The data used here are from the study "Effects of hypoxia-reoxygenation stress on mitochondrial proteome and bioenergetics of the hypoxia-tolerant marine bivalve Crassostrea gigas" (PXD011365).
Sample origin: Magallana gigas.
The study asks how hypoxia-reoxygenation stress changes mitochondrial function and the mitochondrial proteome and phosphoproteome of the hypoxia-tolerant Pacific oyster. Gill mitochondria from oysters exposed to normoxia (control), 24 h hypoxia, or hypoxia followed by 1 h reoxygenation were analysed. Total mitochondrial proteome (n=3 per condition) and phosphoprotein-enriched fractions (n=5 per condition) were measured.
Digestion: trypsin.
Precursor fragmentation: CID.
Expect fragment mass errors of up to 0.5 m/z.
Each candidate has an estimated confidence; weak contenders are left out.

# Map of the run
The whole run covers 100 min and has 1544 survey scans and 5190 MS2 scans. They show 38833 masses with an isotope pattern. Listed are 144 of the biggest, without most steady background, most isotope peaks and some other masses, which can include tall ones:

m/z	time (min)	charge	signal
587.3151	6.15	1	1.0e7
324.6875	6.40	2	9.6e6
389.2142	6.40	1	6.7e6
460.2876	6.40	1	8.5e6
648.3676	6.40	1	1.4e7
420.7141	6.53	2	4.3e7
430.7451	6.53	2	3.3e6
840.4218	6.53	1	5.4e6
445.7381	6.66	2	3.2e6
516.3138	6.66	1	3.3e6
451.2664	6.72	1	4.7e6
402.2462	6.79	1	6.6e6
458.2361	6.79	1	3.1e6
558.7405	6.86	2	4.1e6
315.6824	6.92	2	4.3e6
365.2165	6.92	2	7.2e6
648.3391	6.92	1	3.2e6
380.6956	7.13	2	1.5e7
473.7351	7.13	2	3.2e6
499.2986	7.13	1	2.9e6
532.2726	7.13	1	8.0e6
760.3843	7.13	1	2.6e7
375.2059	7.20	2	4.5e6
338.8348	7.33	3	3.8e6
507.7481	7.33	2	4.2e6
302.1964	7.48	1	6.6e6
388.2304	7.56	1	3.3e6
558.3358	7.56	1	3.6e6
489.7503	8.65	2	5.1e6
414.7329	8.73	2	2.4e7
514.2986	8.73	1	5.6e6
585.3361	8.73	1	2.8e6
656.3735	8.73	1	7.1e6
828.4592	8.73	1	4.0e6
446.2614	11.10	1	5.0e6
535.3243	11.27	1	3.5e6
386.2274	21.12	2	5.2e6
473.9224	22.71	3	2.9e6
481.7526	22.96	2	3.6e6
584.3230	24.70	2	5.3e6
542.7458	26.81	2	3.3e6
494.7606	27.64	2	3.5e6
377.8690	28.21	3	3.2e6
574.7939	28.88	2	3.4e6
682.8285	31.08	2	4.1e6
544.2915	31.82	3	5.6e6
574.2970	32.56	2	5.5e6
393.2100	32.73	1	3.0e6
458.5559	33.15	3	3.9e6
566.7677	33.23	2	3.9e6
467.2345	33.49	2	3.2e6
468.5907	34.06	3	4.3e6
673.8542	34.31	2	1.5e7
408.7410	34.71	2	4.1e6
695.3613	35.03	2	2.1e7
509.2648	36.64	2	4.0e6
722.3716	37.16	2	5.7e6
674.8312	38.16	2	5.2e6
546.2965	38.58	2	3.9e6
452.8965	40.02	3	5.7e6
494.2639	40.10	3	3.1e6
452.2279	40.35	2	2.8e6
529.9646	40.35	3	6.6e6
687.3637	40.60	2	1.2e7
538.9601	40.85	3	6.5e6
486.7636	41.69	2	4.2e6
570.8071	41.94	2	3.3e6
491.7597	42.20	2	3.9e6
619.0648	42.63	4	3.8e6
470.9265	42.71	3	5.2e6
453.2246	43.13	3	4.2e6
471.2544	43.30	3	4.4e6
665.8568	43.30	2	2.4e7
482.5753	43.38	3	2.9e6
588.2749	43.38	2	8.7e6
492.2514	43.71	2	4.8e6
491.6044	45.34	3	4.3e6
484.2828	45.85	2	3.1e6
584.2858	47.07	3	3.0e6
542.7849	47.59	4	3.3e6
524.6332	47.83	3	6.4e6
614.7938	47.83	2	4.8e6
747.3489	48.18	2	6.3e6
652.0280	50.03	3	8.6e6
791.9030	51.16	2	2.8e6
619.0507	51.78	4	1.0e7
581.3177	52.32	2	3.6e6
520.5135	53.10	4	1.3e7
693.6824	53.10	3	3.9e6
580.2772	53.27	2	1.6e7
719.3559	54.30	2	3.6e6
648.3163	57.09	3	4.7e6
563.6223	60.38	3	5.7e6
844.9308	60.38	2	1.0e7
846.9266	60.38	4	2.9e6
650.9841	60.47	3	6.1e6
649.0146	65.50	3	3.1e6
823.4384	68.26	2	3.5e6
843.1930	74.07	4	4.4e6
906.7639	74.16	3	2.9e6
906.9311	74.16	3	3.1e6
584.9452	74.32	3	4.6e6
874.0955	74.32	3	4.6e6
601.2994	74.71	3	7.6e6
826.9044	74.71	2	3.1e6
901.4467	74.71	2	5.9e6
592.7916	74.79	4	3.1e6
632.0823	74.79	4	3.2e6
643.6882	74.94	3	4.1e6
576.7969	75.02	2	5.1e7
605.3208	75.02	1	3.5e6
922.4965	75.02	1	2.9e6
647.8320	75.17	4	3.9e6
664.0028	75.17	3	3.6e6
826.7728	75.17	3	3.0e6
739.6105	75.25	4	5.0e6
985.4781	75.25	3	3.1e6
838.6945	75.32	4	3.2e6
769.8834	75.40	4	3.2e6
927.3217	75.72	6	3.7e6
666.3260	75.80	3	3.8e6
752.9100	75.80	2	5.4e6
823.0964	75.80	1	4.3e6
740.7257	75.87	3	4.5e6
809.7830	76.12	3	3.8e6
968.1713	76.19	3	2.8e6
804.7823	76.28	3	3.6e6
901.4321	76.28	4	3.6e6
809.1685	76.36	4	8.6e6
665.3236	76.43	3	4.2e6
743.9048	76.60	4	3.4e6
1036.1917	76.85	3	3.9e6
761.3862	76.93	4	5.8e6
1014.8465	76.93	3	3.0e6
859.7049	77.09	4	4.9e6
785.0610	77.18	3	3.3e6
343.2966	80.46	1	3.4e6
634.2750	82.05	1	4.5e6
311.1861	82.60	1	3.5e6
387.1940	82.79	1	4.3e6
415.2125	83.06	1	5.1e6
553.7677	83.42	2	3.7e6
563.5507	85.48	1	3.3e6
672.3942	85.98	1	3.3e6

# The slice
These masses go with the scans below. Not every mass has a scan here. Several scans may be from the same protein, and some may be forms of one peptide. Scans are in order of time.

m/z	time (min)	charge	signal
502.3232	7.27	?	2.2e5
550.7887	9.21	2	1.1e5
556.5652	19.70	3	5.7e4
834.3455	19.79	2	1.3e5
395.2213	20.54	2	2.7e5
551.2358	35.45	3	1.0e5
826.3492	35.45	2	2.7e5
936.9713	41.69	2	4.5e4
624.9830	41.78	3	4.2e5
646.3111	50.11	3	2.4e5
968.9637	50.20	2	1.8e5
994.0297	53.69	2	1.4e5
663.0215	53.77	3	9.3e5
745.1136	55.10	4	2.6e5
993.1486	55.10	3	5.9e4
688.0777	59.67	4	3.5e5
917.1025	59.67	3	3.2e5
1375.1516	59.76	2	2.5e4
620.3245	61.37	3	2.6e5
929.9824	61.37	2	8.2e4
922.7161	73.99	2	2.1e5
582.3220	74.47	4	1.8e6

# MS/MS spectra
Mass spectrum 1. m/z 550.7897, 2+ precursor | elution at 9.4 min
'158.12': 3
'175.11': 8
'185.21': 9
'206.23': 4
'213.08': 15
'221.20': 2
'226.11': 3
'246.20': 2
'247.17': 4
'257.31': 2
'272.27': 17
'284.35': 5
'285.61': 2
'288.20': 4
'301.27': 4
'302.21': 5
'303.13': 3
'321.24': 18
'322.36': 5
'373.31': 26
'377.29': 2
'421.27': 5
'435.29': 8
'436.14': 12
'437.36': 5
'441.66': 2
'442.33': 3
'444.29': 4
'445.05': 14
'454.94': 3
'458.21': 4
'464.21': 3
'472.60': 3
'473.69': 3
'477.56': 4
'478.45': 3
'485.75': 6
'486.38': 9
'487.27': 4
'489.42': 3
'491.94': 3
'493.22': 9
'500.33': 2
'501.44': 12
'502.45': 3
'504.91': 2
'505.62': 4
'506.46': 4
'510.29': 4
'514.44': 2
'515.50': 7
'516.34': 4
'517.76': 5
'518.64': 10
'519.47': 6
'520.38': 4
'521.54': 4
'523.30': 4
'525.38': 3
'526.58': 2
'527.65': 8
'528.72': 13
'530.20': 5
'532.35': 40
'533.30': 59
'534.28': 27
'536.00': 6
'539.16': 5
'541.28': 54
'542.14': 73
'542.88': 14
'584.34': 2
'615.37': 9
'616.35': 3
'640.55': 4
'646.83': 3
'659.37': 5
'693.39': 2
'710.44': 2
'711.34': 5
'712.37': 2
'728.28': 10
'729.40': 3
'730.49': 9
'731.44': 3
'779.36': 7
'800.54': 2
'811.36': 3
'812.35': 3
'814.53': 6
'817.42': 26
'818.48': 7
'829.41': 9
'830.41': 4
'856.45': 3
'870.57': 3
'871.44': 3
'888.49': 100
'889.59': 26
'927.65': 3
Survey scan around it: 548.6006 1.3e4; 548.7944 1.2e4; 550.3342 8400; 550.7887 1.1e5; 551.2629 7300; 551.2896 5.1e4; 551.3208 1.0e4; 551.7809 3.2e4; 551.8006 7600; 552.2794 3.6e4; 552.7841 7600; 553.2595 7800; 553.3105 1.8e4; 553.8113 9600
Peak labels:
175.11	y(1) +R
272.27	y(2) +P
373.31	y(3) +T
444.29	y(4) +A
501.44	y(5) +G
615.37	y(6) +N
730.49	y(7) +D
817.42	y(8) +S
888.49	y(9) +A
445.05	y(9)²⁺
213.08	b(2) +VI
284.35	b(3) +A
486.38	b(5) +SD
728.28	b(8) +NGA
829.41	b(9) +T
710.44	b(8)-H2O
185.21	a(2)
542.14	p-H2O²⁺
487.27	b(5) M+1
502.45	y(5) M+1
616.35	y(6) M+1
729.40	b(8) M+1
731.44	y(7) M+1
818.48	y(8) M+1
830.41	b(9) M+1
889.59	y(9) M+1
Likeliest peptide: VIASDNGATPR
Certainty: almost certain, 99%
Source protein: Neural-cadherin (CGI_10008293, K1QYV9, Magallana gigas)

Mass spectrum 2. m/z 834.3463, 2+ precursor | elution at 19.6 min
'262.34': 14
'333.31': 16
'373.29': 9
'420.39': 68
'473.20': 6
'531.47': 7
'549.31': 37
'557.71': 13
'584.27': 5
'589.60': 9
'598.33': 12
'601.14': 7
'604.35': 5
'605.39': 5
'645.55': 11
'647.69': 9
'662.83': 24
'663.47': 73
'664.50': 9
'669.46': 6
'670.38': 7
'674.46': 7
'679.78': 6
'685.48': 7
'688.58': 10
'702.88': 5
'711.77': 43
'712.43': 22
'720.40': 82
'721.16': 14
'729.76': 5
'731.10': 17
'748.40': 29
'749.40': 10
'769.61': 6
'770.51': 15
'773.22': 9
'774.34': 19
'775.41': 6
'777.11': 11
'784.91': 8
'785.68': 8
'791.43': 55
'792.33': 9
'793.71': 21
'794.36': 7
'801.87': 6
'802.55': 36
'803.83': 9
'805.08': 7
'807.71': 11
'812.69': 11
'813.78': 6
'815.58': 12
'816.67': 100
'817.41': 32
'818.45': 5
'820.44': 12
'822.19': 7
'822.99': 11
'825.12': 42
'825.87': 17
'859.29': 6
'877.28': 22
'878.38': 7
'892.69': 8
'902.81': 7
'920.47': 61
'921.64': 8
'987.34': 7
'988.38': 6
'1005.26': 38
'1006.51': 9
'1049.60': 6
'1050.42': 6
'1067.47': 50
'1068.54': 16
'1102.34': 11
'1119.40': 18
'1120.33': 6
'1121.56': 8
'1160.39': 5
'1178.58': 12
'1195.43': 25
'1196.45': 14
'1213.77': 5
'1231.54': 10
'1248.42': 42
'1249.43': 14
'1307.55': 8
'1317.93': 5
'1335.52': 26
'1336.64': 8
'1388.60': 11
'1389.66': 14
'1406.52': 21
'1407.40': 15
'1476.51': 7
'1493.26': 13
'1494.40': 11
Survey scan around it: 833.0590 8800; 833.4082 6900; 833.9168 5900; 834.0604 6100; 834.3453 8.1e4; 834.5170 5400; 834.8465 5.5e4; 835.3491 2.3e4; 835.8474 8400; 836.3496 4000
Peak labels:
262.34	y(2) +SR
333.31	y(3) +A
420.39	y(4) +S
549.31	y(5) +E
663.47	y(6) +N
791.43	y(7) +Q
920.47	y(8) +E
1067.47	y(9) +M(ox)
1195.43	y(10) +Q
598.33	y(10)²⁺
662.83	y(11)²⁺ +E
777.11	y(13)²⁺ +LD
473.20	b(4)
601.14	b(5) +Q
748.40	b(6) +M(ox)
877.28	b(7) +E
1005.26	b(8) +Q
1119.40	b(9) +N
1248.42	b(10) +E
1335.52	b(11) +S
1406.52	b(12) +A
774.34	y(7)-NH3
1178.58	y(10)-NH3
584.27	b(5)-NH3
731.10	b(6)-NH3
859.29	b(7)-H2O
987.34	b(8)-H2O
1102.34	b(9)-NH3
1231.54	b(10)-NH3
1388.60	b(12)-H2O
1389.66	b(12)-NH3
1476.51	b(13)-NH3
720.40	y(12)²⁺ or a(6)
825.12	p-H2O²⁺
664.50	y(6) M+1
749.40	b(6) M+1
775.41	y(7)-NH3 M+1
792.33	y(7) M+1
878.38	b(7) M+1
921.64	y(8) M+1
1068.54	y(9) M+1
1120.33	b(9) M+1
1196.45	y(10) M+1
1249.43	b(10) M+1
1336.64	b(11) M+1
1407.40	b(12) M+1
Likeliest peptide: DLDEQM(ox)EQNESASR
Certainty: almost certain, 99%
Source protein: Myosin heavy chain, non-muscle (CGI_10008717, K1QXX7, Magallana gigas)

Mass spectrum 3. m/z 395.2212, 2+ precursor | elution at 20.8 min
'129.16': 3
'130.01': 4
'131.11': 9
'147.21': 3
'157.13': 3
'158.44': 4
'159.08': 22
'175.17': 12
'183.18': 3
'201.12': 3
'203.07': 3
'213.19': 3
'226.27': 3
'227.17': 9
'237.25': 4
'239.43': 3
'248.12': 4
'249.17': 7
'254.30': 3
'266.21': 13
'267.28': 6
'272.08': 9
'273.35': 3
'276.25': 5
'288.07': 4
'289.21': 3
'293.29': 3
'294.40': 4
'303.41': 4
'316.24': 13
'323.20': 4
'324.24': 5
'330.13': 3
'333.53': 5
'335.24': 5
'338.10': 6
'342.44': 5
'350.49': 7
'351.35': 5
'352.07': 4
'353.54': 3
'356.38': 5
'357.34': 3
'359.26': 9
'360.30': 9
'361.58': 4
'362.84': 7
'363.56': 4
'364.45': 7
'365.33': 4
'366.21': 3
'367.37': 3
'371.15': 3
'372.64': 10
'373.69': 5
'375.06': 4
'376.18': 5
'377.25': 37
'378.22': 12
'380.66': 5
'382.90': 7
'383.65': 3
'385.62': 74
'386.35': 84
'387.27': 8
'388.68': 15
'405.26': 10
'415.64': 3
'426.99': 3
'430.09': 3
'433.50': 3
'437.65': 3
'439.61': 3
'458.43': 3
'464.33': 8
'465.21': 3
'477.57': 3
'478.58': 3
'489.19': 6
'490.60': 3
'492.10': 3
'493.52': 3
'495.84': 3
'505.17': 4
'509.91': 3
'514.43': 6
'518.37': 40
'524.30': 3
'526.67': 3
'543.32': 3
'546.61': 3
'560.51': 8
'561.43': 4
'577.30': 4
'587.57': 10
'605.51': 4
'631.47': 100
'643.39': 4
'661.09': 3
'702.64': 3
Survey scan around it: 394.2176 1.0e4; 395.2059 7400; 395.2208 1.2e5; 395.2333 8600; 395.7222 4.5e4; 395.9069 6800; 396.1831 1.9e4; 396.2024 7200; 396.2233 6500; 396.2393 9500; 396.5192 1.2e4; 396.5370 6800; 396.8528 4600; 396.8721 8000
Peak labels:
147.21	y(1) +K
276.25	y(2) +E
405.26	y(3) +E
518.37	y(4) +I
631.47	y(5) +L
316.24	y(5)²⁺
159.08	b(2) +AS
272.08	b(3) +L
514.43	b(5) +IE
643.39	b(6) +E
254.30	b(3)-H2O
131.11	a(2)
386.35	p-H2O²⁺
Likeliest peptide: ASLIEEK
Certainty: more likely than not, 70%
Close rivals: SALLEEK [less likely, 10%]; SAILEEK [less likely, 10%]

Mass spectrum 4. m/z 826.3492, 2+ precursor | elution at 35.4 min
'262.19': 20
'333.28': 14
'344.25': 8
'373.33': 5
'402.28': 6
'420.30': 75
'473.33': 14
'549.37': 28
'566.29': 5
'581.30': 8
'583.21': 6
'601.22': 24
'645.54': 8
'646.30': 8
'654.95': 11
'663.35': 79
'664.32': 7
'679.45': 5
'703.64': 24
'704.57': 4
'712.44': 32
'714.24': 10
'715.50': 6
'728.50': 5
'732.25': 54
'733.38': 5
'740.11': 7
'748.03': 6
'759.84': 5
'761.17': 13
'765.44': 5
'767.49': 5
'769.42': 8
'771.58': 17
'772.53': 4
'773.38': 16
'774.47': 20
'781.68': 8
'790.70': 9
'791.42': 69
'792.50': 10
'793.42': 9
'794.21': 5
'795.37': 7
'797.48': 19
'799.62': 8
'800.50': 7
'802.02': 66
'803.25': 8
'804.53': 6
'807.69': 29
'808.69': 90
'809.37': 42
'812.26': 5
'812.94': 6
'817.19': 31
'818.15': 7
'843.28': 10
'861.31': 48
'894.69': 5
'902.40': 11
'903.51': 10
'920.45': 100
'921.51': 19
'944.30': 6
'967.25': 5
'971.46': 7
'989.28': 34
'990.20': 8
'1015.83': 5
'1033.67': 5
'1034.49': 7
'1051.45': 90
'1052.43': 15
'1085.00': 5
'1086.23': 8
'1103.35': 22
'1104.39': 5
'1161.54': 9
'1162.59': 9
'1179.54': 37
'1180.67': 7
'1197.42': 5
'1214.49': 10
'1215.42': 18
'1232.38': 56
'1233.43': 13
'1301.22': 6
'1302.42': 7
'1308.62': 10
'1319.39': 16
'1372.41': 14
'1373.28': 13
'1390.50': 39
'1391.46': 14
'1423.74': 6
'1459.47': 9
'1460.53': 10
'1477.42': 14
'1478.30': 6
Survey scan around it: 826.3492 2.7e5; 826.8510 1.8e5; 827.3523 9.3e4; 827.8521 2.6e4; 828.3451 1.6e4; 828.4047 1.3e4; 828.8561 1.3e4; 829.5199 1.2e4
Compared with scan 2, this peptide measures about 15.99 Da lighter. The peaks in common include that scan's b(5), y(2), y(3), y(4), y(5), y(6), y(7) and y(8). Shifted by that mass: that scan's b(6) to 732.25, b(7) to 861.31, b(8) to 989.28, b(9) to 1103.35, b(10) to 1232.38.
Peak labels:
262.19	y(2) +SR
333.28	y(3) +A
420.30	y(4) +S
549.37	y(5) +E
663.35	y(6) +N
791.42	y(7) +Q
920.45	y(8) +E
1051.45	y(9) +M
1179.54	y(10) +Q
1308.62	y(11) +E
654.95	y(11)²⁺
712.44	y(12)²⁺ +D
344.25	b(3) +DLD
473.33	b(4) +E
601.22	b(5) +Q
732.25	b(6) +M
861.31	b(7) +E
989.28	b(8) +Q
1103.35	b(9) +N
1232.38	b(10) +E
1319.39	b(11) +S
1390.50	b(12) +A
402.28	y(4)-H2O
773.38	y(7)-H2O
902.40	y(8)-H2O
1034.49	y(9)-NH3
1161.54	y(10)-H2O
583.21	b(5)-H2O
714.24	b(6)-H2O
843.28	b(7)-H2O
971.46	b(8)-H2O
1214.49	b(10)-H2O
1215.42	b(10)-NH3
1302.42	b(11)-NH3
1459.47	b(13)-H2O
1460.53	b(13)-NH3
817.19	p-H2O²⁺
664.32	y(6) M+1
733.38	b(6) M+1
792.50	y(7) M+1
921.51	y(8) M+1
990.20	b(8) M+1
1052.43	y(9) M+1
1104.39	b(9) M+1
1180.67	y(10) M+1
1233.43	b(10) M+1
1391.46	b(12) M+1
Likeliest peptide: DLDEQMEQNESASR
Certainty: almost certain, 99%
Source protein: Myosin heavy chain, non-muscle (CGI_10008717, K1QXX7, Magallana gigas)

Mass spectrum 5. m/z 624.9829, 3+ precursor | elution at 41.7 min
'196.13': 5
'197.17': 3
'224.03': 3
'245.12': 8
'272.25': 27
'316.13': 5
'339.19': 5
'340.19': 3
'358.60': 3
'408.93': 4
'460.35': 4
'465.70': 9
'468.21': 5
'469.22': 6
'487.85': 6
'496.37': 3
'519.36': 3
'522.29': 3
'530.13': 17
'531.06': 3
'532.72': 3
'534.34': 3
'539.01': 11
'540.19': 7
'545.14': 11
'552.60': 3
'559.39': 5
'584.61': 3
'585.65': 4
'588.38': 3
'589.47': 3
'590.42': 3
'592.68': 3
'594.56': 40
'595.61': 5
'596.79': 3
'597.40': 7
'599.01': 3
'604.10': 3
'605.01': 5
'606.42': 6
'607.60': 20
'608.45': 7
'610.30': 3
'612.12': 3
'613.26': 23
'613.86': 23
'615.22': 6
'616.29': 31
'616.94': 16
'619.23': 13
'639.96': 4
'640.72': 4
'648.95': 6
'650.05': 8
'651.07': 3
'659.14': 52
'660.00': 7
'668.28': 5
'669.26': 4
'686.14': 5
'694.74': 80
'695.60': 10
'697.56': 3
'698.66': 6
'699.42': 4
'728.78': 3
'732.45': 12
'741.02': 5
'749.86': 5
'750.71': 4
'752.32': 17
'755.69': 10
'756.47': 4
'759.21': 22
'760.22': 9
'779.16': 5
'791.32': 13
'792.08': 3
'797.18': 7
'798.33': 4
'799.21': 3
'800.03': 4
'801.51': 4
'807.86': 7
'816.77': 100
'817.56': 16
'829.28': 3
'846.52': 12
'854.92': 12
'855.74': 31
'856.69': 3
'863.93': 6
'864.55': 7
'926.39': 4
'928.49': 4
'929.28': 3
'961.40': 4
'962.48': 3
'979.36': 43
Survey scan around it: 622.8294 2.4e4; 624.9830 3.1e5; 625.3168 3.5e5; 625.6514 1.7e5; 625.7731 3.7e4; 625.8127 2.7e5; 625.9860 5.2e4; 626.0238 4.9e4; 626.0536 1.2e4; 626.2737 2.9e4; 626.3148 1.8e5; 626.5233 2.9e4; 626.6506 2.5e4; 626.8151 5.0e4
Peak labels:
460.35	y(4)
559.39	y(5) +V
465.70	y(8)²⁺ +ITR
530.13	y(9)²⁺ +E
594.56	y(10)²⁺ +E
659.14	y(11)²⁺ +E
694.74	y(12)²⁺ +A
759.21	y(13)²⁺ +E
816.77	y(14)²⁺ +D
854.92	b(15)-H2O²⁺
619.23	p-H2O³⁺
Likeliest peptide: QIDEAEEEITRVNAQK
Certainty: almost certain, 99%
Source protein: Myosin heavy chain, non-muscle (CGI_10008717, K1QXX7, Magallana gigas)

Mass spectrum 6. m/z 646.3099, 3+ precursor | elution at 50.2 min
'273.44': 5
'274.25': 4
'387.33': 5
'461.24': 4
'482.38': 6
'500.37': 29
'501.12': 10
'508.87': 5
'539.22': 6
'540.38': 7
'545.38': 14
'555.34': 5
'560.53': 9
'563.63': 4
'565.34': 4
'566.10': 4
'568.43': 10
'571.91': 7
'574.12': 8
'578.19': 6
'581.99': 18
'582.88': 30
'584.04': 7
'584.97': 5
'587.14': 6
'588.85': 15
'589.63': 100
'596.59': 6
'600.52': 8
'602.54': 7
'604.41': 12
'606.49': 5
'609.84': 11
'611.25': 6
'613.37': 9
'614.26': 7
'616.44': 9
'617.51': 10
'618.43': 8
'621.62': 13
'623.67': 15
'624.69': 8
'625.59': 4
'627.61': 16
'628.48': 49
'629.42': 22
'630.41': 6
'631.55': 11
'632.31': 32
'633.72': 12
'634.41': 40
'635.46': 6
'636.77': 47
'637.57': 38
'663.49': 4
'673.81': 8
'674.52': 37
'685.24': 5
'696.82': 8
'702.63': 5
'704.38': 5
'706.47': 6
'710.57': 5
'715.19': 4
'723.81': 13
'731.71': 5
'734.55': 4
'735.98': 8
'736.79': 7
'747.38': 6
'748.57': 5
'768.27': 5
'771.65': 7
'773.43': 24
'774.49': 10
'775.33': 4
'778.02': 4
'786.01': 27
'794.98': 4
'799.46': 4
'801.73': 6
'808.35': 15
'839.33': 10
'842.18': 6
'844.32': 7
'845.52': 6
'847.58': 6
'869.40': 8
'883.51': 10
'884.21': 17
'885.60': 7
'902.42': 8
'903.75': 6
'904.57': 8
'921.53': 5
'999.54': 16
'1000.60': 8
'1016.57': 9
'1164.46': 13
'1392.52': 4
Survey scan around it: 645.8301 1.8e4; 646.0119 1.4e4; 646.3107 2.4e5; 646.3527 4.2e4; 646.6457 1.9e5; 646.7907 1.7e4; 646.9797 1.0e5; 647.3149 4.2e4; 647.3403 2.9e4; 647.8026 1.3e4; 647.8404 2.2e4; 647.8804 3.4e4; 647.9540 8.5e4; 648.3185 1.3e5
Peak labels:
545.38	y(5)
674.52	y(6) +E
773.43	y(7) +V
902.42	y(8) +E
1016.57	y(9) +N
508.87	y(9)²⁺
565.34	y(10)²⁺ +L
808.35	b(7)
921.53	b(8) +L
461.24	b(8)²⁺
1164.46	b(10) +NE
582.88	b(10)²⁺
632.31	b(11)²⁺ +V
1392.52	b(12) +E
696.82	b(12)²⁺
999.54	y(9)-NH3
774.49	y(7) M+1
1000.60	y(9)-NH3 M+1
Likeliest peptide: NQGSEYELNEVEPLSTK
Certainty: almost certain, 99%
Source protein: Neurogenic locus Notch protein (CGI_10004834, K1S0U1, Magallana gigas)

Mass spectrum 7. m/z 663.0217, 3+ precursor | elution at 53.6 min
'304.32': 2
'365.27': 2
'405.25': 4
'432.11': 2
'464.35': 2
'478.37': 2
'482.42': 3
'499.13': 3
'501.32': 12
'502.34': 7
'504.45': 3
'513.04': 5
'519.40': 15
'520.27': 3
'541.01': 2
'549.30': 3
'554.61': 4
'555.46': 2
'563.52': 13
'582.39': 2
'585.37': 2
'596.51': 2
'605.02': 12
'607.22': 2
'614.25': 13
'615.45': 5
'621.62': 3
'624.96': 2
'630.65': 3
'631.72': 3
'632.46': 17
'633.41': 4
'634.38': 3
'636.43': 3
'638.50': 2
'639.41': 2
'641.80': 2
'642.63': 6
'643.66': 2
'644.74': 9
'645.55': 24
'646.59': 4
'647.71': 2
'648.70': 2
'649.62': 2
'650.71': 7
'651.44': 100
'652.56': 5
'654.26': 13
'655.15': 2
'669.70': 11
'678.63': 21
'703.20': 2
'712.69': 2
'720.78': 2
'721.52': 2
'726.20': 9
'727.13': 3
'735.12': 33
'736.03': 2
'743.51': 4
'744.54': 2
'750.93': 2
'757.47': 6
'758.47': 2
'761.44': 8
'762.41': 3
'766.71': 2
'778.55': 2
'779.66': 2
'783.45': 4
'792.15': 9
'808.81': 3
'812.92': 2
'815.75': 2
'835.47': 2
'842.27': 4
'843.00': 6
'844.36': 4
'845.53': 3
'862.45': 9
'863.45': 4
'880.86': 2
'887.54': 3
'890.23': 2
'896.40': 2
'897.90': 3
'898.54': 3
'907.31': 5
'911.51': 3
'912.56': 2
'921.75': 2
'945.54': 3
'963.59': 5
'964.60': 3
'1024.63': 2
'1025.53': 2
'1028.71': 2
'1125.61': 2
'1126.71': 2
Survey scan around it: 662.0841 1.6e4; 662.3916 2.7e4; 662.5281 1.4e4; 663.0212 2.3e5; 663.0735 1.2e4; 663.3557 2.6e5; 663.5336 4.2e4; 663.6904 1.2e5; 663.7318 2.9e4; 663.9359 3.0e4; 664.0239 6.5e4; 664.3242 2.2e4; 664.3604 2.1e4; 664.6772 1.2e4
Peak labels:
304.32	y(2) +ER
405.25	y(3) +T
519.40	y(4) +N
632.46	y(5) +L
761.44	y(6) +E
862.45	y(7) +T
963.59	y(8) +T
911.51	b(8)
1024.63	b(9) +L
563.52	b(10)²⁺ +T
614.25	b(11)²⁺ +T
678.63	b(12)²⁺ +E
735.12	b(13)²⁺ +L
792.15	b(14)²⁺ +N
501.32	y(4)-H2O
636.43	b(6)-H2O
605.02	b(11)-H2O²⁺
669.70	b(12)-H2O²⁺
726.20	b(13)-H2O²⁺
520.27	y(4) M+1
633.41	y(5) M+1
762.41	y(6) M+1
863.45	y(7) M+1
912.56	b(8) M+1
964.60	y(8) M+1
Likeliest peptide: KALNQVEQLTTELNTER
Certainty: almost certain, 99%
Source protein: Myosin heavy chain, non-muscle (CGI_10008717, K1QXX7, Magallana gigas)

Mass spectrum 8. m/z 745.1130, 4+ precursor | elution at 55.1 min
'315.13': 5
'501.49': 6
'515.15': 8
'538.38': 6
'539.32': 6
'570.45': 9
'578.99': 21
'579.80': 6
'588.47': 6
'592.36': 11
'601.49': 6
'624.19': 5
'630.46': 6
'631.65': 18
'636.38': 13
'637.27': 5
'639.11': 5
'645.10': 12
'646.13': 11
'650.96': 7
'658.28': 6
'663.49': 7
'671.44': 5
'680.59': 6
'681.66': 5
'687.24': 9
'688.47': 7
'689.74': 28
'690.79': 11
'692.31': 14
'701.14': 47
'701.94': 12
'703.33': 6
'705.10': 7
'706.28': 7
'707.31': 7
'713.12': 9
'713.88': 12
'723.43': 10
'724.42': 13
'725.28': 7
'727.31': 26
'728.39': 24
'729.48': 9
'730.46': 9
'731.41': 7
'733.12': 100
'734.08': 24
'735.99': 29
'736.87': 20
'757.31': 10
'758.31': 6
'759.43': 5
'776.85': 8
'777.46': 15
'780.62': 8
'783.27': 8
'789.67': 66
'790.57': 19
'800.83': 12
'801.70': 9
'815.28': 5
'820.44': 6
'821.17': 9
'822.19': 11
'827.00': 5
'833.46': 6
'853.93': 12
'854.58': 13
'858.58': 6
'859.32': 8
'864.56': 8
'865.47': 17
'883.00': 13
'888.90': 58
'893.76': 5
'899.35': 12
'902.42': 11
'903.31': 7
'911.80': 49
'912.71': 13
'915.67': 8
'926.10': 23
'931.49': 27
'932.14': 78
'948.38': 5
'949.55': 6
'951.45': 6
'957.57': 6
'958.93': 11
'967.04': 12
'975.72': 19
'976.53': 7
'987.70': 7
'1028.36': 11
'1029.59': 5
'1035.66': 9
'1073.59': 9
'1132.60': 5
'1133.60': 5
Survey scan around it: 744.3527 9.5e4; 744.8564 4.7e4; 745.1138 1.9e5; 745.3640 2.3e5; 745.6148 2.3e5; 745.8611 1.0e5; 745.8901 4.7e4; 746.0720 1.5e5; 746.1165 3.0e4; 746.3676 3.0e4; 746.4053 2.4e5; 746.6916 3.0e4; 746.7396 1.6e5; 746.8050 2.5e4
Peak labels:
689.74	y(13)²⁺
733.12	y(14)²⁺ +S
853.93	y(16)²⁺ +EL
911.80	y(17)²⁺ +D
975.72	y(18)²⁺ +Q
888.90	y(24)³⁺
315.13	b(3) +NAE
515.15	b(5) +AE
671.44	b(6) +R
1028.36	b(9) +DEL
578.99	b(10)²⁺ +Q
636.38	b(11)²⁺ +D
701.14	b(12)²⁺ +E
757.31	b(13)²⁺ +L
800.83	b(14)²⁺ +S
957.57	y(9)-NH3
789.67	y(15)²⁺ or y(7)
Likeliest peptide: NAEAERDELQDELSSNTTGKSALLEEK
Certainty: almost certain, 99%
Source protein: Myosin heavy chain, non-muscle (CGI_10008717, K1QXX7, Magallana gigas)

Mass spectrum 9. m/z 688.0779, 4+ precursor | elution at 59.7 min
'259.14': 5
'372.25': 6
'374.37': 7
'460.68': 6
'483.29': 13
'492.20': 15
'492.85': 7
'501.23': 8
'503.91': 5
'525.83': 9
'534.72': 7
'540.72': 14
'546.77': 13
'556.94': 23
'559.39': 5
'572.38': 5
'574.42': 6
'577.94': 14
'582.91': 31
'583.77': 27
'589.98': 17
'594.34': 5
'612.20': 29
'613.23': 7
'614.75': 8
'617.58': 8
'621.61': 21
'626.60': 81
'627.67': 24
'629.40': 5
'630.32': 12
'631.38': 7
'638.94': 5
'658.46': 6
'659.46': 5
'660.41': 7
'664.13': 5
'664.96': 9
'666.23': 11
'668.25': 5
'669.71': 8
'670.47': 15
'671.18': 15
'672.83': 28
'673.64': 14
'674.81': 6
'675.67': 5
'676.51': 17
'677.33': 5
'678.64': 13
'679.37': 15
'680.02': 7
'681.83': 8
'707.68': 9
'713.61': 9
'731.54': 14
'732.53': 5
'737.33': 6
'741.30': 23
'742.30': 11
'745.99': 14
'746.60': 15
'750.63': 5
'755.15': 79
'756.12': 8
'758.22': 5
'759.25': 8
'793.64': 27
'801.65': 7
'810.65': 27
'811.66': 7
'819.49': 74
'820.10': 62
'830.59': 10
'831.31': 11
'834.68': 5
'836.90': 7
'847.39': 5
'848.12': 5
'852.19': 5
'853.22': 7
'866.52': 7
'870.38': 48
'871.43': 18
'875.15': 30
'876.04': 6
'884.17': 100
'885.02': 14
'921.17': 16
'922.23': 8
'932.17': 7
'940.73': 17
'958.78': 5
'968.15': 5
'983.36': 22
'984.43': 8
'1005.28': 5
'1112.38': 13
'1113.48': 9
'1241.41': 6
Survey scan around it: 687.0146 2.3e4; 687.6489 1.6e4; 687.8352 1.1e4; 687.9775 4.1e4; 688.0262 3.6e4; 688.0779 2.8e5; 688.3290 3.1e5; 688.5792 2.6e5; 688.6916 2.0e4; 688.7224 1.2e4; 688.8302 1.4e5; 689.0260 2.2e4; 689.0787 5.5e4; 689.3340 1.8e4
Peak labels:
525.83	y(9)²⁺
582.91	y(10)²⁺ +N
626.60	y(11)²⁺ +S
755.15	y(13)²⁺ +EQ
819.49	y(14)²⁺ +E
546.77	y(14)³⁺
884.17	y(15)²⁺ +E
670.47	y(17)³⁺ +EL
612.20	b(5)
741.30	b(6) +E
870.38	b(7) +E
983.36	b(8) +L
1112.38	b(9) +E
1241.41	b(10) +E
613.23	b(5) M+1
742.30	b(6) M+1
871.43	b(7) M+1
984.43	b(8) M+1
1113.48	b(9) M+1
Likeliest peptide: IQQLEEELEEEQSNSEMLTDKAR
Certainty: almost certain, 99%
Source protein: Myosin heavy chain, non-muscle (CGI_10008717, K1QXX7, Magallana gigas)

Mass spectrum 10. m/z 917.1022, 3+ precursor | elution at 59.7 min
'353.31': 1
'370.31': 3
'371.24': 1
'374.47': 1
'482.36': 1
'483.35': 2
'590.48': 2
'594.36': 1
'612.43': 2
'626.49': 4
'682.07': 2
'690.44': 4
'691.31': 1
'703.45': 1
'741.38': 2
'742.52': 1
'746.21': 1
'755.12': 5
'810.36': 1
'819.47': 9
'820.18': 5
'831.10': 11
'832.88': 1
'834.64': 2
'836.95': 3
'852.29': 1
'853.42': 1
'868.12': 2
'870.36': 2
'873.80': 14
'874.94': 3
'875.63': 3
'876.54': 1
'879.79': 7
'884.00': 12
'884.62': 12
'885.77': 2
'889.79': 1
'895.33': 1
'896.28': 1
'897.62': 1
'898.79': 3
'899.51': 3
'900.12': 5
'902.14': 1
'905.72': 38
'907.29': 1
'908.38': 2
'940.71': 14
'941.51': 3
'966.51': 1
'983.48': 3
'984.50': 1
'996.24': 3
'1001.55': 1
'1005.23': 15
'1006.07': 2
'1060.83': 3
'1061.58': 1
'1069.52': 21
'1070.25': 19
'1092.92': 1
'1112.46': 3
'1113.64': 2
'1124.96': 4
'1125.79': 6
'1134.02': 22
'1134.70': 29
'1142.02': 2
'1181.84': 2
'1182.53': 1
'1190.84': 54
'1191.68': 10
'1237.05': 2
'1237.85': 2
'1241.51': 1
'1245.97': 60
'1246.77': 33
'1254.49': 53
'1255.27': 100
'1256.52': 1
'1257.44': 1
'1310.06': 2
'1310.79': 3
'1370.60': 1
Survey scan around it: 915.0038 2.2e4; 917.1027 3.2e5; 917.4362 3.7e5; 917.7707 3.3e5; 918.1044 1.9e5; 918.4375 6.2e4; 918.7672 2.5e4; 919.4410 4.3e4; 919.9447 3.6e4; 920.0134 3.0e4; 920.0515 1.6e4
Same neutral mass as scan 9, at another charge and at about the same time. Shared peaks include scan 9's b(5), b(7), b(8), b(9), y(11)²⁺, y(13)²⁺, y(14)²⁺ and y(15)²⁺.
Peak labels:
626.49	y(11)²⁺
690.44	y(12)²⁺ +Q
755.12	y(13)²⁺ +E
819.47	y(14)²⁺ +E
884.00	y(15)²⁺ +E
940.71	y(16)²⁺ +L
1005.23	y(17)²⁺ +E
1069.52	y(18)²⁺ +E
1134.02	y(19)²⁺ +E
1190.84	y(20)²⁺ +L
1254.49	y(21)²⁺ +Q
836.95	y(21)³⁺
370.31	b(3) +IQQ
483.35	b(4) +L
612.43	b(5) +E
870.36	b(7) +EE
983.48	b(8) +L
1112.46	b(9) +E
1124.96	y(19)-H2O²⁺
831.10	y(21)-H2O³⁺ or y(21)-NH3³⁺
873.80	y(22)-H2O³⁺ or y(22)-NH3³⁺
371.24	b(3) M+1
984.50	b(8) M+1
1113.64	b(9) M+1
Likeliest peptide: IQQLEEELEEEQSNSEMLTDKAR
Certainty: almost certain, 99%
Source protein: Myosin heavy chain, non-muscle (CGI_10008717, K1QXX7, Magallana gigas)

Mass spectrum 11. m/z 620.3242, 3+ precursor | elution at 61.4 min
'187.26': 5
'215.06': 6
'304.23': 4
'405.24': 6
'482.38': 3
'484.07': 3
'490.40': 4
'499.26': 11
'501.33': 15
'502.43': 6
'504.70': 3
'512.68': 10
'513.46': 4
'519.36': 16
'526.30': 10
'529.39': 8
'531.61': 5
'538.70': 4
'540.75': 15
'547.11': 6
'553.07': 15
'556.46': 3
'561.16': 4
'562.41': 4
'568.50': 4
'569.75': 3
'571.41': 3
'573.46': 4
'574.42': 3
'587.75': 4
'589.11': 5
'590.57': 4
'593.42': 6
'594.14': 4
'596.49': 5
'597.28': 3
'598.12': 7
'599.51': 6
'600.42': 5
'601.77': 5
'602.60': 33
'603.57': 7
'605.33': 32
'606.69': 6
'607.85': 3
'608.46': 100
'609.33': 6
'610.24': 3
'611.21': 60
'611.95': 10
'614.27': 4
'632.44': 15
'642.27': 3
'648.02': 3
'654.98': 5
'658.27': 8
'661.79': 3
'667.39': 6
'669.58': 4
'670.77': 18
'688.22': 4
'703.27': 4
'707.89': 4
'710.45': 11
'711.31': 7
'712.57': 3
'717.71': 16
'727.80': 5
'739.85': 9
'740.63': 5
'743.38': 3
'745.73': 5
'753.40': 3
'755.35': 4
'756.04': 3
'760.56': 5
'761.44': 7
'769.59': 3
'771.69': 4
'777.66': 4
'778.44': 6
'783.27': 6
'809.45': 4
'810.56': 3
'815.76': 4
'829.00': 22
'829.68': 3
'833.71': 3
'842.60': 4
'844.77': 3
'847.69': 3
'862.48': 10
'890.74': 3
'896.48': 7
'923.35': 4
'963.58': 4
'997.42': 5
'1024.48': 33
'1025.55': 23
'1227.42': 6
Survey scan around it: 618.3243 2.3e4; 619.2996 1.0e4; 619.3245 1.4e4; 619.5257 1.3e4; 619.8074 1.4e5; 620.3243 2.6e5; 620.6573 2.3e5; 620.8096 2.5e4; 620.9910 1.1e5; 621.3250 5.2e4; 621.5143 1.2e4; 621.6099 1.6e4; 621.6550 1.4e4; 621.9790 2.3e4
Compared with scan 7, the neutral mass is about 128.09 Da lighter. Shared peaks include that scan's y(2), y(3), y(4), y(5), y(6), y(7) and y(8). Shifted by that mass, divided by the ion's charge: that scan's b(9) to 896.48 (b(8) here), b(10)²⁺ to 499.26 (b(9)²⁺ here), b(13)²⁺ to 670.77 (b(12)²⁺ here).
Peak labels:
304.23	y(2) +ER
405.24	y(3) +T
519.36	y(4) +N
632.44	y(5) +L
761.44	y(6) +E
862.48	y(7) +T
963.58	y(8) +T
482.38	y(8)²⁺
602.60	y(10)²⁺ +QL
667.39	y(11)²⁺ +E
526.30	b(5)
896.48	b(8) +EQL
499.26	b(9)²⁺ +T
670.77	b(12)²⁺ +TEL
501.33	y(4)-H2O
743.38	y(6)-H2O
829.00	y(14)-H2O²⁺
540.75	b(10)-H2O²⁺
605.33	b(11)-H2O²⁺
502.43	y(4)-H2O M+1
Likeliest peptide: ALNQVEQLTTELNTER
Certainty: almost certain, 99%
Source protein: Myosin heavy chain, non-muscle (CGI_10008717, K1QXX7, Magallana gigas)

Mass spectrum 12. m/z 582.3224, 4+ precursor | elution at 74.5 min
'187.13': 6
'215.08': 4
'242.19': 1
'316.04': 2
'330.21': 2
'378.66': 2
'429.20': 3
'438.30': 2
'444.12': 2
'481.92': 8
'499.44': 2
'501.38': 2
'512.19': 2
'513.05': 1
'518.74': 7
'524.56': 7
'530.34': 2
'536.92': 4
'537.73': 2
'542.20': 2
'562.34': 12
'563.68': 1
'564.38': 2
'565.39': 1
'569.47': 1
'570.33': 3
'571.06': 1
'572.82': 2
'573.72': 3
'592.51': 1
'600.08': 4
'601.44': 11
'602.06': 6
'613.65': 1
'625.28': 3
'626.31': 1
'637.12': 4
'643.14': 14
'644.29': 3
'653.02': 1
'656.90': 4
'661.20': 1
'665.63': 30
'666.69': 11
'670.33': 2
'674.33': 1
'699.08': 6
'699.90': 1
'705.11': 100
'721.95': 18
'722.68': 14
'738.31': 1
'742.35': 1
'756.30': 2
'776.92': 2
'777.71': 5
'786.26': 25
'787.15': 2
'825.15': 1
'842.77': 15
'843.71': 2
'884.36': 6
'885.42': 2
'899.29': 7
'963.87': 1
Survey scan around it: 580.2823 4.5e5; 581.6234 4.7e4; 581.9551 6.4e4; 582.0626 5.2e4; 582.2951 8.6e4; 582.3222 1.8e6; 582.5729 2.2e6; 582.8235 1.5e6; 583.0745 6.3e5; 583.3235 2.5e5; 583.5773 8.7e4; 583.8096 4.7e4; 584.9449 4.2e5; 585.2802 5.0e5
Peak labels:
536.92	y(10)²⁺
601.44	y(11)²⁺ +E
665.63	y(12)²⁺ +Q
721.95	y(13)²⁺ +L
786.26	y(14)²⁺ +Q
842.77	y(15)²⁺ +L
562.34	y(15)³⁺
705.11	y(19)³⁺
215.08	b(2) +TL
530.34	b(5) +DAE
643.14	b(6) +I
756.30	b(7) +L
884.36	b(8) +Q
625.28	b(6)-H2O
187.13	a(2)
626.31	b(6)-H2O M+1
644.29	b(6) M+1
885.42	b(8) M+1
Likeliest peptide: TLDAEILQLQEDLAAAEKAKR
Certainty: almost certain, 99%
Source protein: Myosin heavy chain, non-muscle (CGI_10008717, K1QXX7, Magallana gigas)

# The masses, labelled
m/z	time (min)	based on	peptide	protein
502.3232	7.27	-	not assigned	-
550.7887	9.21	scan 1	VIASDNGATPR	Neural-cadherin (K1QYV9)
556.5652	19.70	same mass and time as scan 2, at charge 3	DLDEQM(ox)EQNESASR	Myosin heavy chain, non-muscle (K1QXX7)
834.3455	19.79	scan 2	DLDEQM(ox)EQNESASR	Myosin heavy chain, non-muscle (K1QXX7)
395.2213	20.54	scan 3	ASLIEEK (uncertain)	-
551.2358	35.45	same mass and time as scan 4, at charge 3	DLDEQMEQNESASR	Myosin heavy chain, non-muscle (K1QXX7)
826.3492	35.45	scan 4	DLDEQMEQNESASR	Myosin heavy chain, non-muscle (K1QXX7)
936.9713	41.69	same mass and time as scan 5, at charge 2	QIDEAEEEITRVNAQK	Myosin heavy chain, non-muscle (K1QXX7)
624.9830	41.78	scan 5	QIDEAEEEITRVNAQK	Myosin heavy chain, non-muscle (K1QXX7)
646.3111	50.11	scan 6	NQGSEYELNEVEPLSTK	Neurogenic locus Notch protein (K1S0U1)
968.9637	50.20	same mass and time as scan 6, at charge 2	NQGSEYELNEVEPLSTK	Neurogenic locus Notch protein (K1S0U1)
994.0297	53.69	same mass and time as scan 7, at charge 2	KALNQVEQLTTELNTER	Myosin heavy chain, non-muscle (K1QXX7)
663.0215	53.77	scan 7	KALNQVEQLTTELNTER	Myosin heavy chain, non-muscle (K1QXX7)
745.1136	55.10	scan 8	NAEAERDELQDELSSNTTGKSALLEEK	Myosin heavy chain, non-muscle (K1QXX7)
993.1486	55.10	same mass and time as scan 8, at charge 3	NAEAERDELQDELSSNTTGKSALLEEK	Myosin heavy chain, non-muscle (K1QXX7)
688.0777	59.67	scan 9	IQQLEEELEEEQSNSEMLTDKAR	Myosin heavy chain, non-muscle (K1QXX7)
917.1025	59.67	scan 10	IQQLEEELEEEQSNSEMLTDKAR	Myosin heavy chain, non-muscle (K1QXX7)
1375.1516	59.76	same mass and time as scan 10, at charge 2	IQQLEEELEEEQSNSEMLTDKAR	Myosin heavy chain, non-muscle (K1QXX7)
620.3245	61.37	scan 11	ALNQVEQLTTELNTER	Myosin heavy chain, non-muscle (K1QXX7)
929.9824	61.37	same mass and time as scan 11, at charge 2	ALNQVEQLTTELNTER	Myosin heavy chain, non-muscle (K1QXX7)
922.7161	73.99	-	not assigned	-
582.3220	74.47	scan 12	TLDAEILQLQEDLAAAEKAKR	Myosin heavy chain, non-muscle (K1QXX7)

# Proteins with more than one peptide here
- Scans 2, 4, 5, 7, 8, 9, 10, 11 and 12: 7 peptides of Myosin heavy chain, non-muscle (CGI_10008717, K1QXX7, Magallana gigas). These scans cover residues 1448-1495, 1502-1541, 1649-1664 and 1670-1683 of its 1727 residues.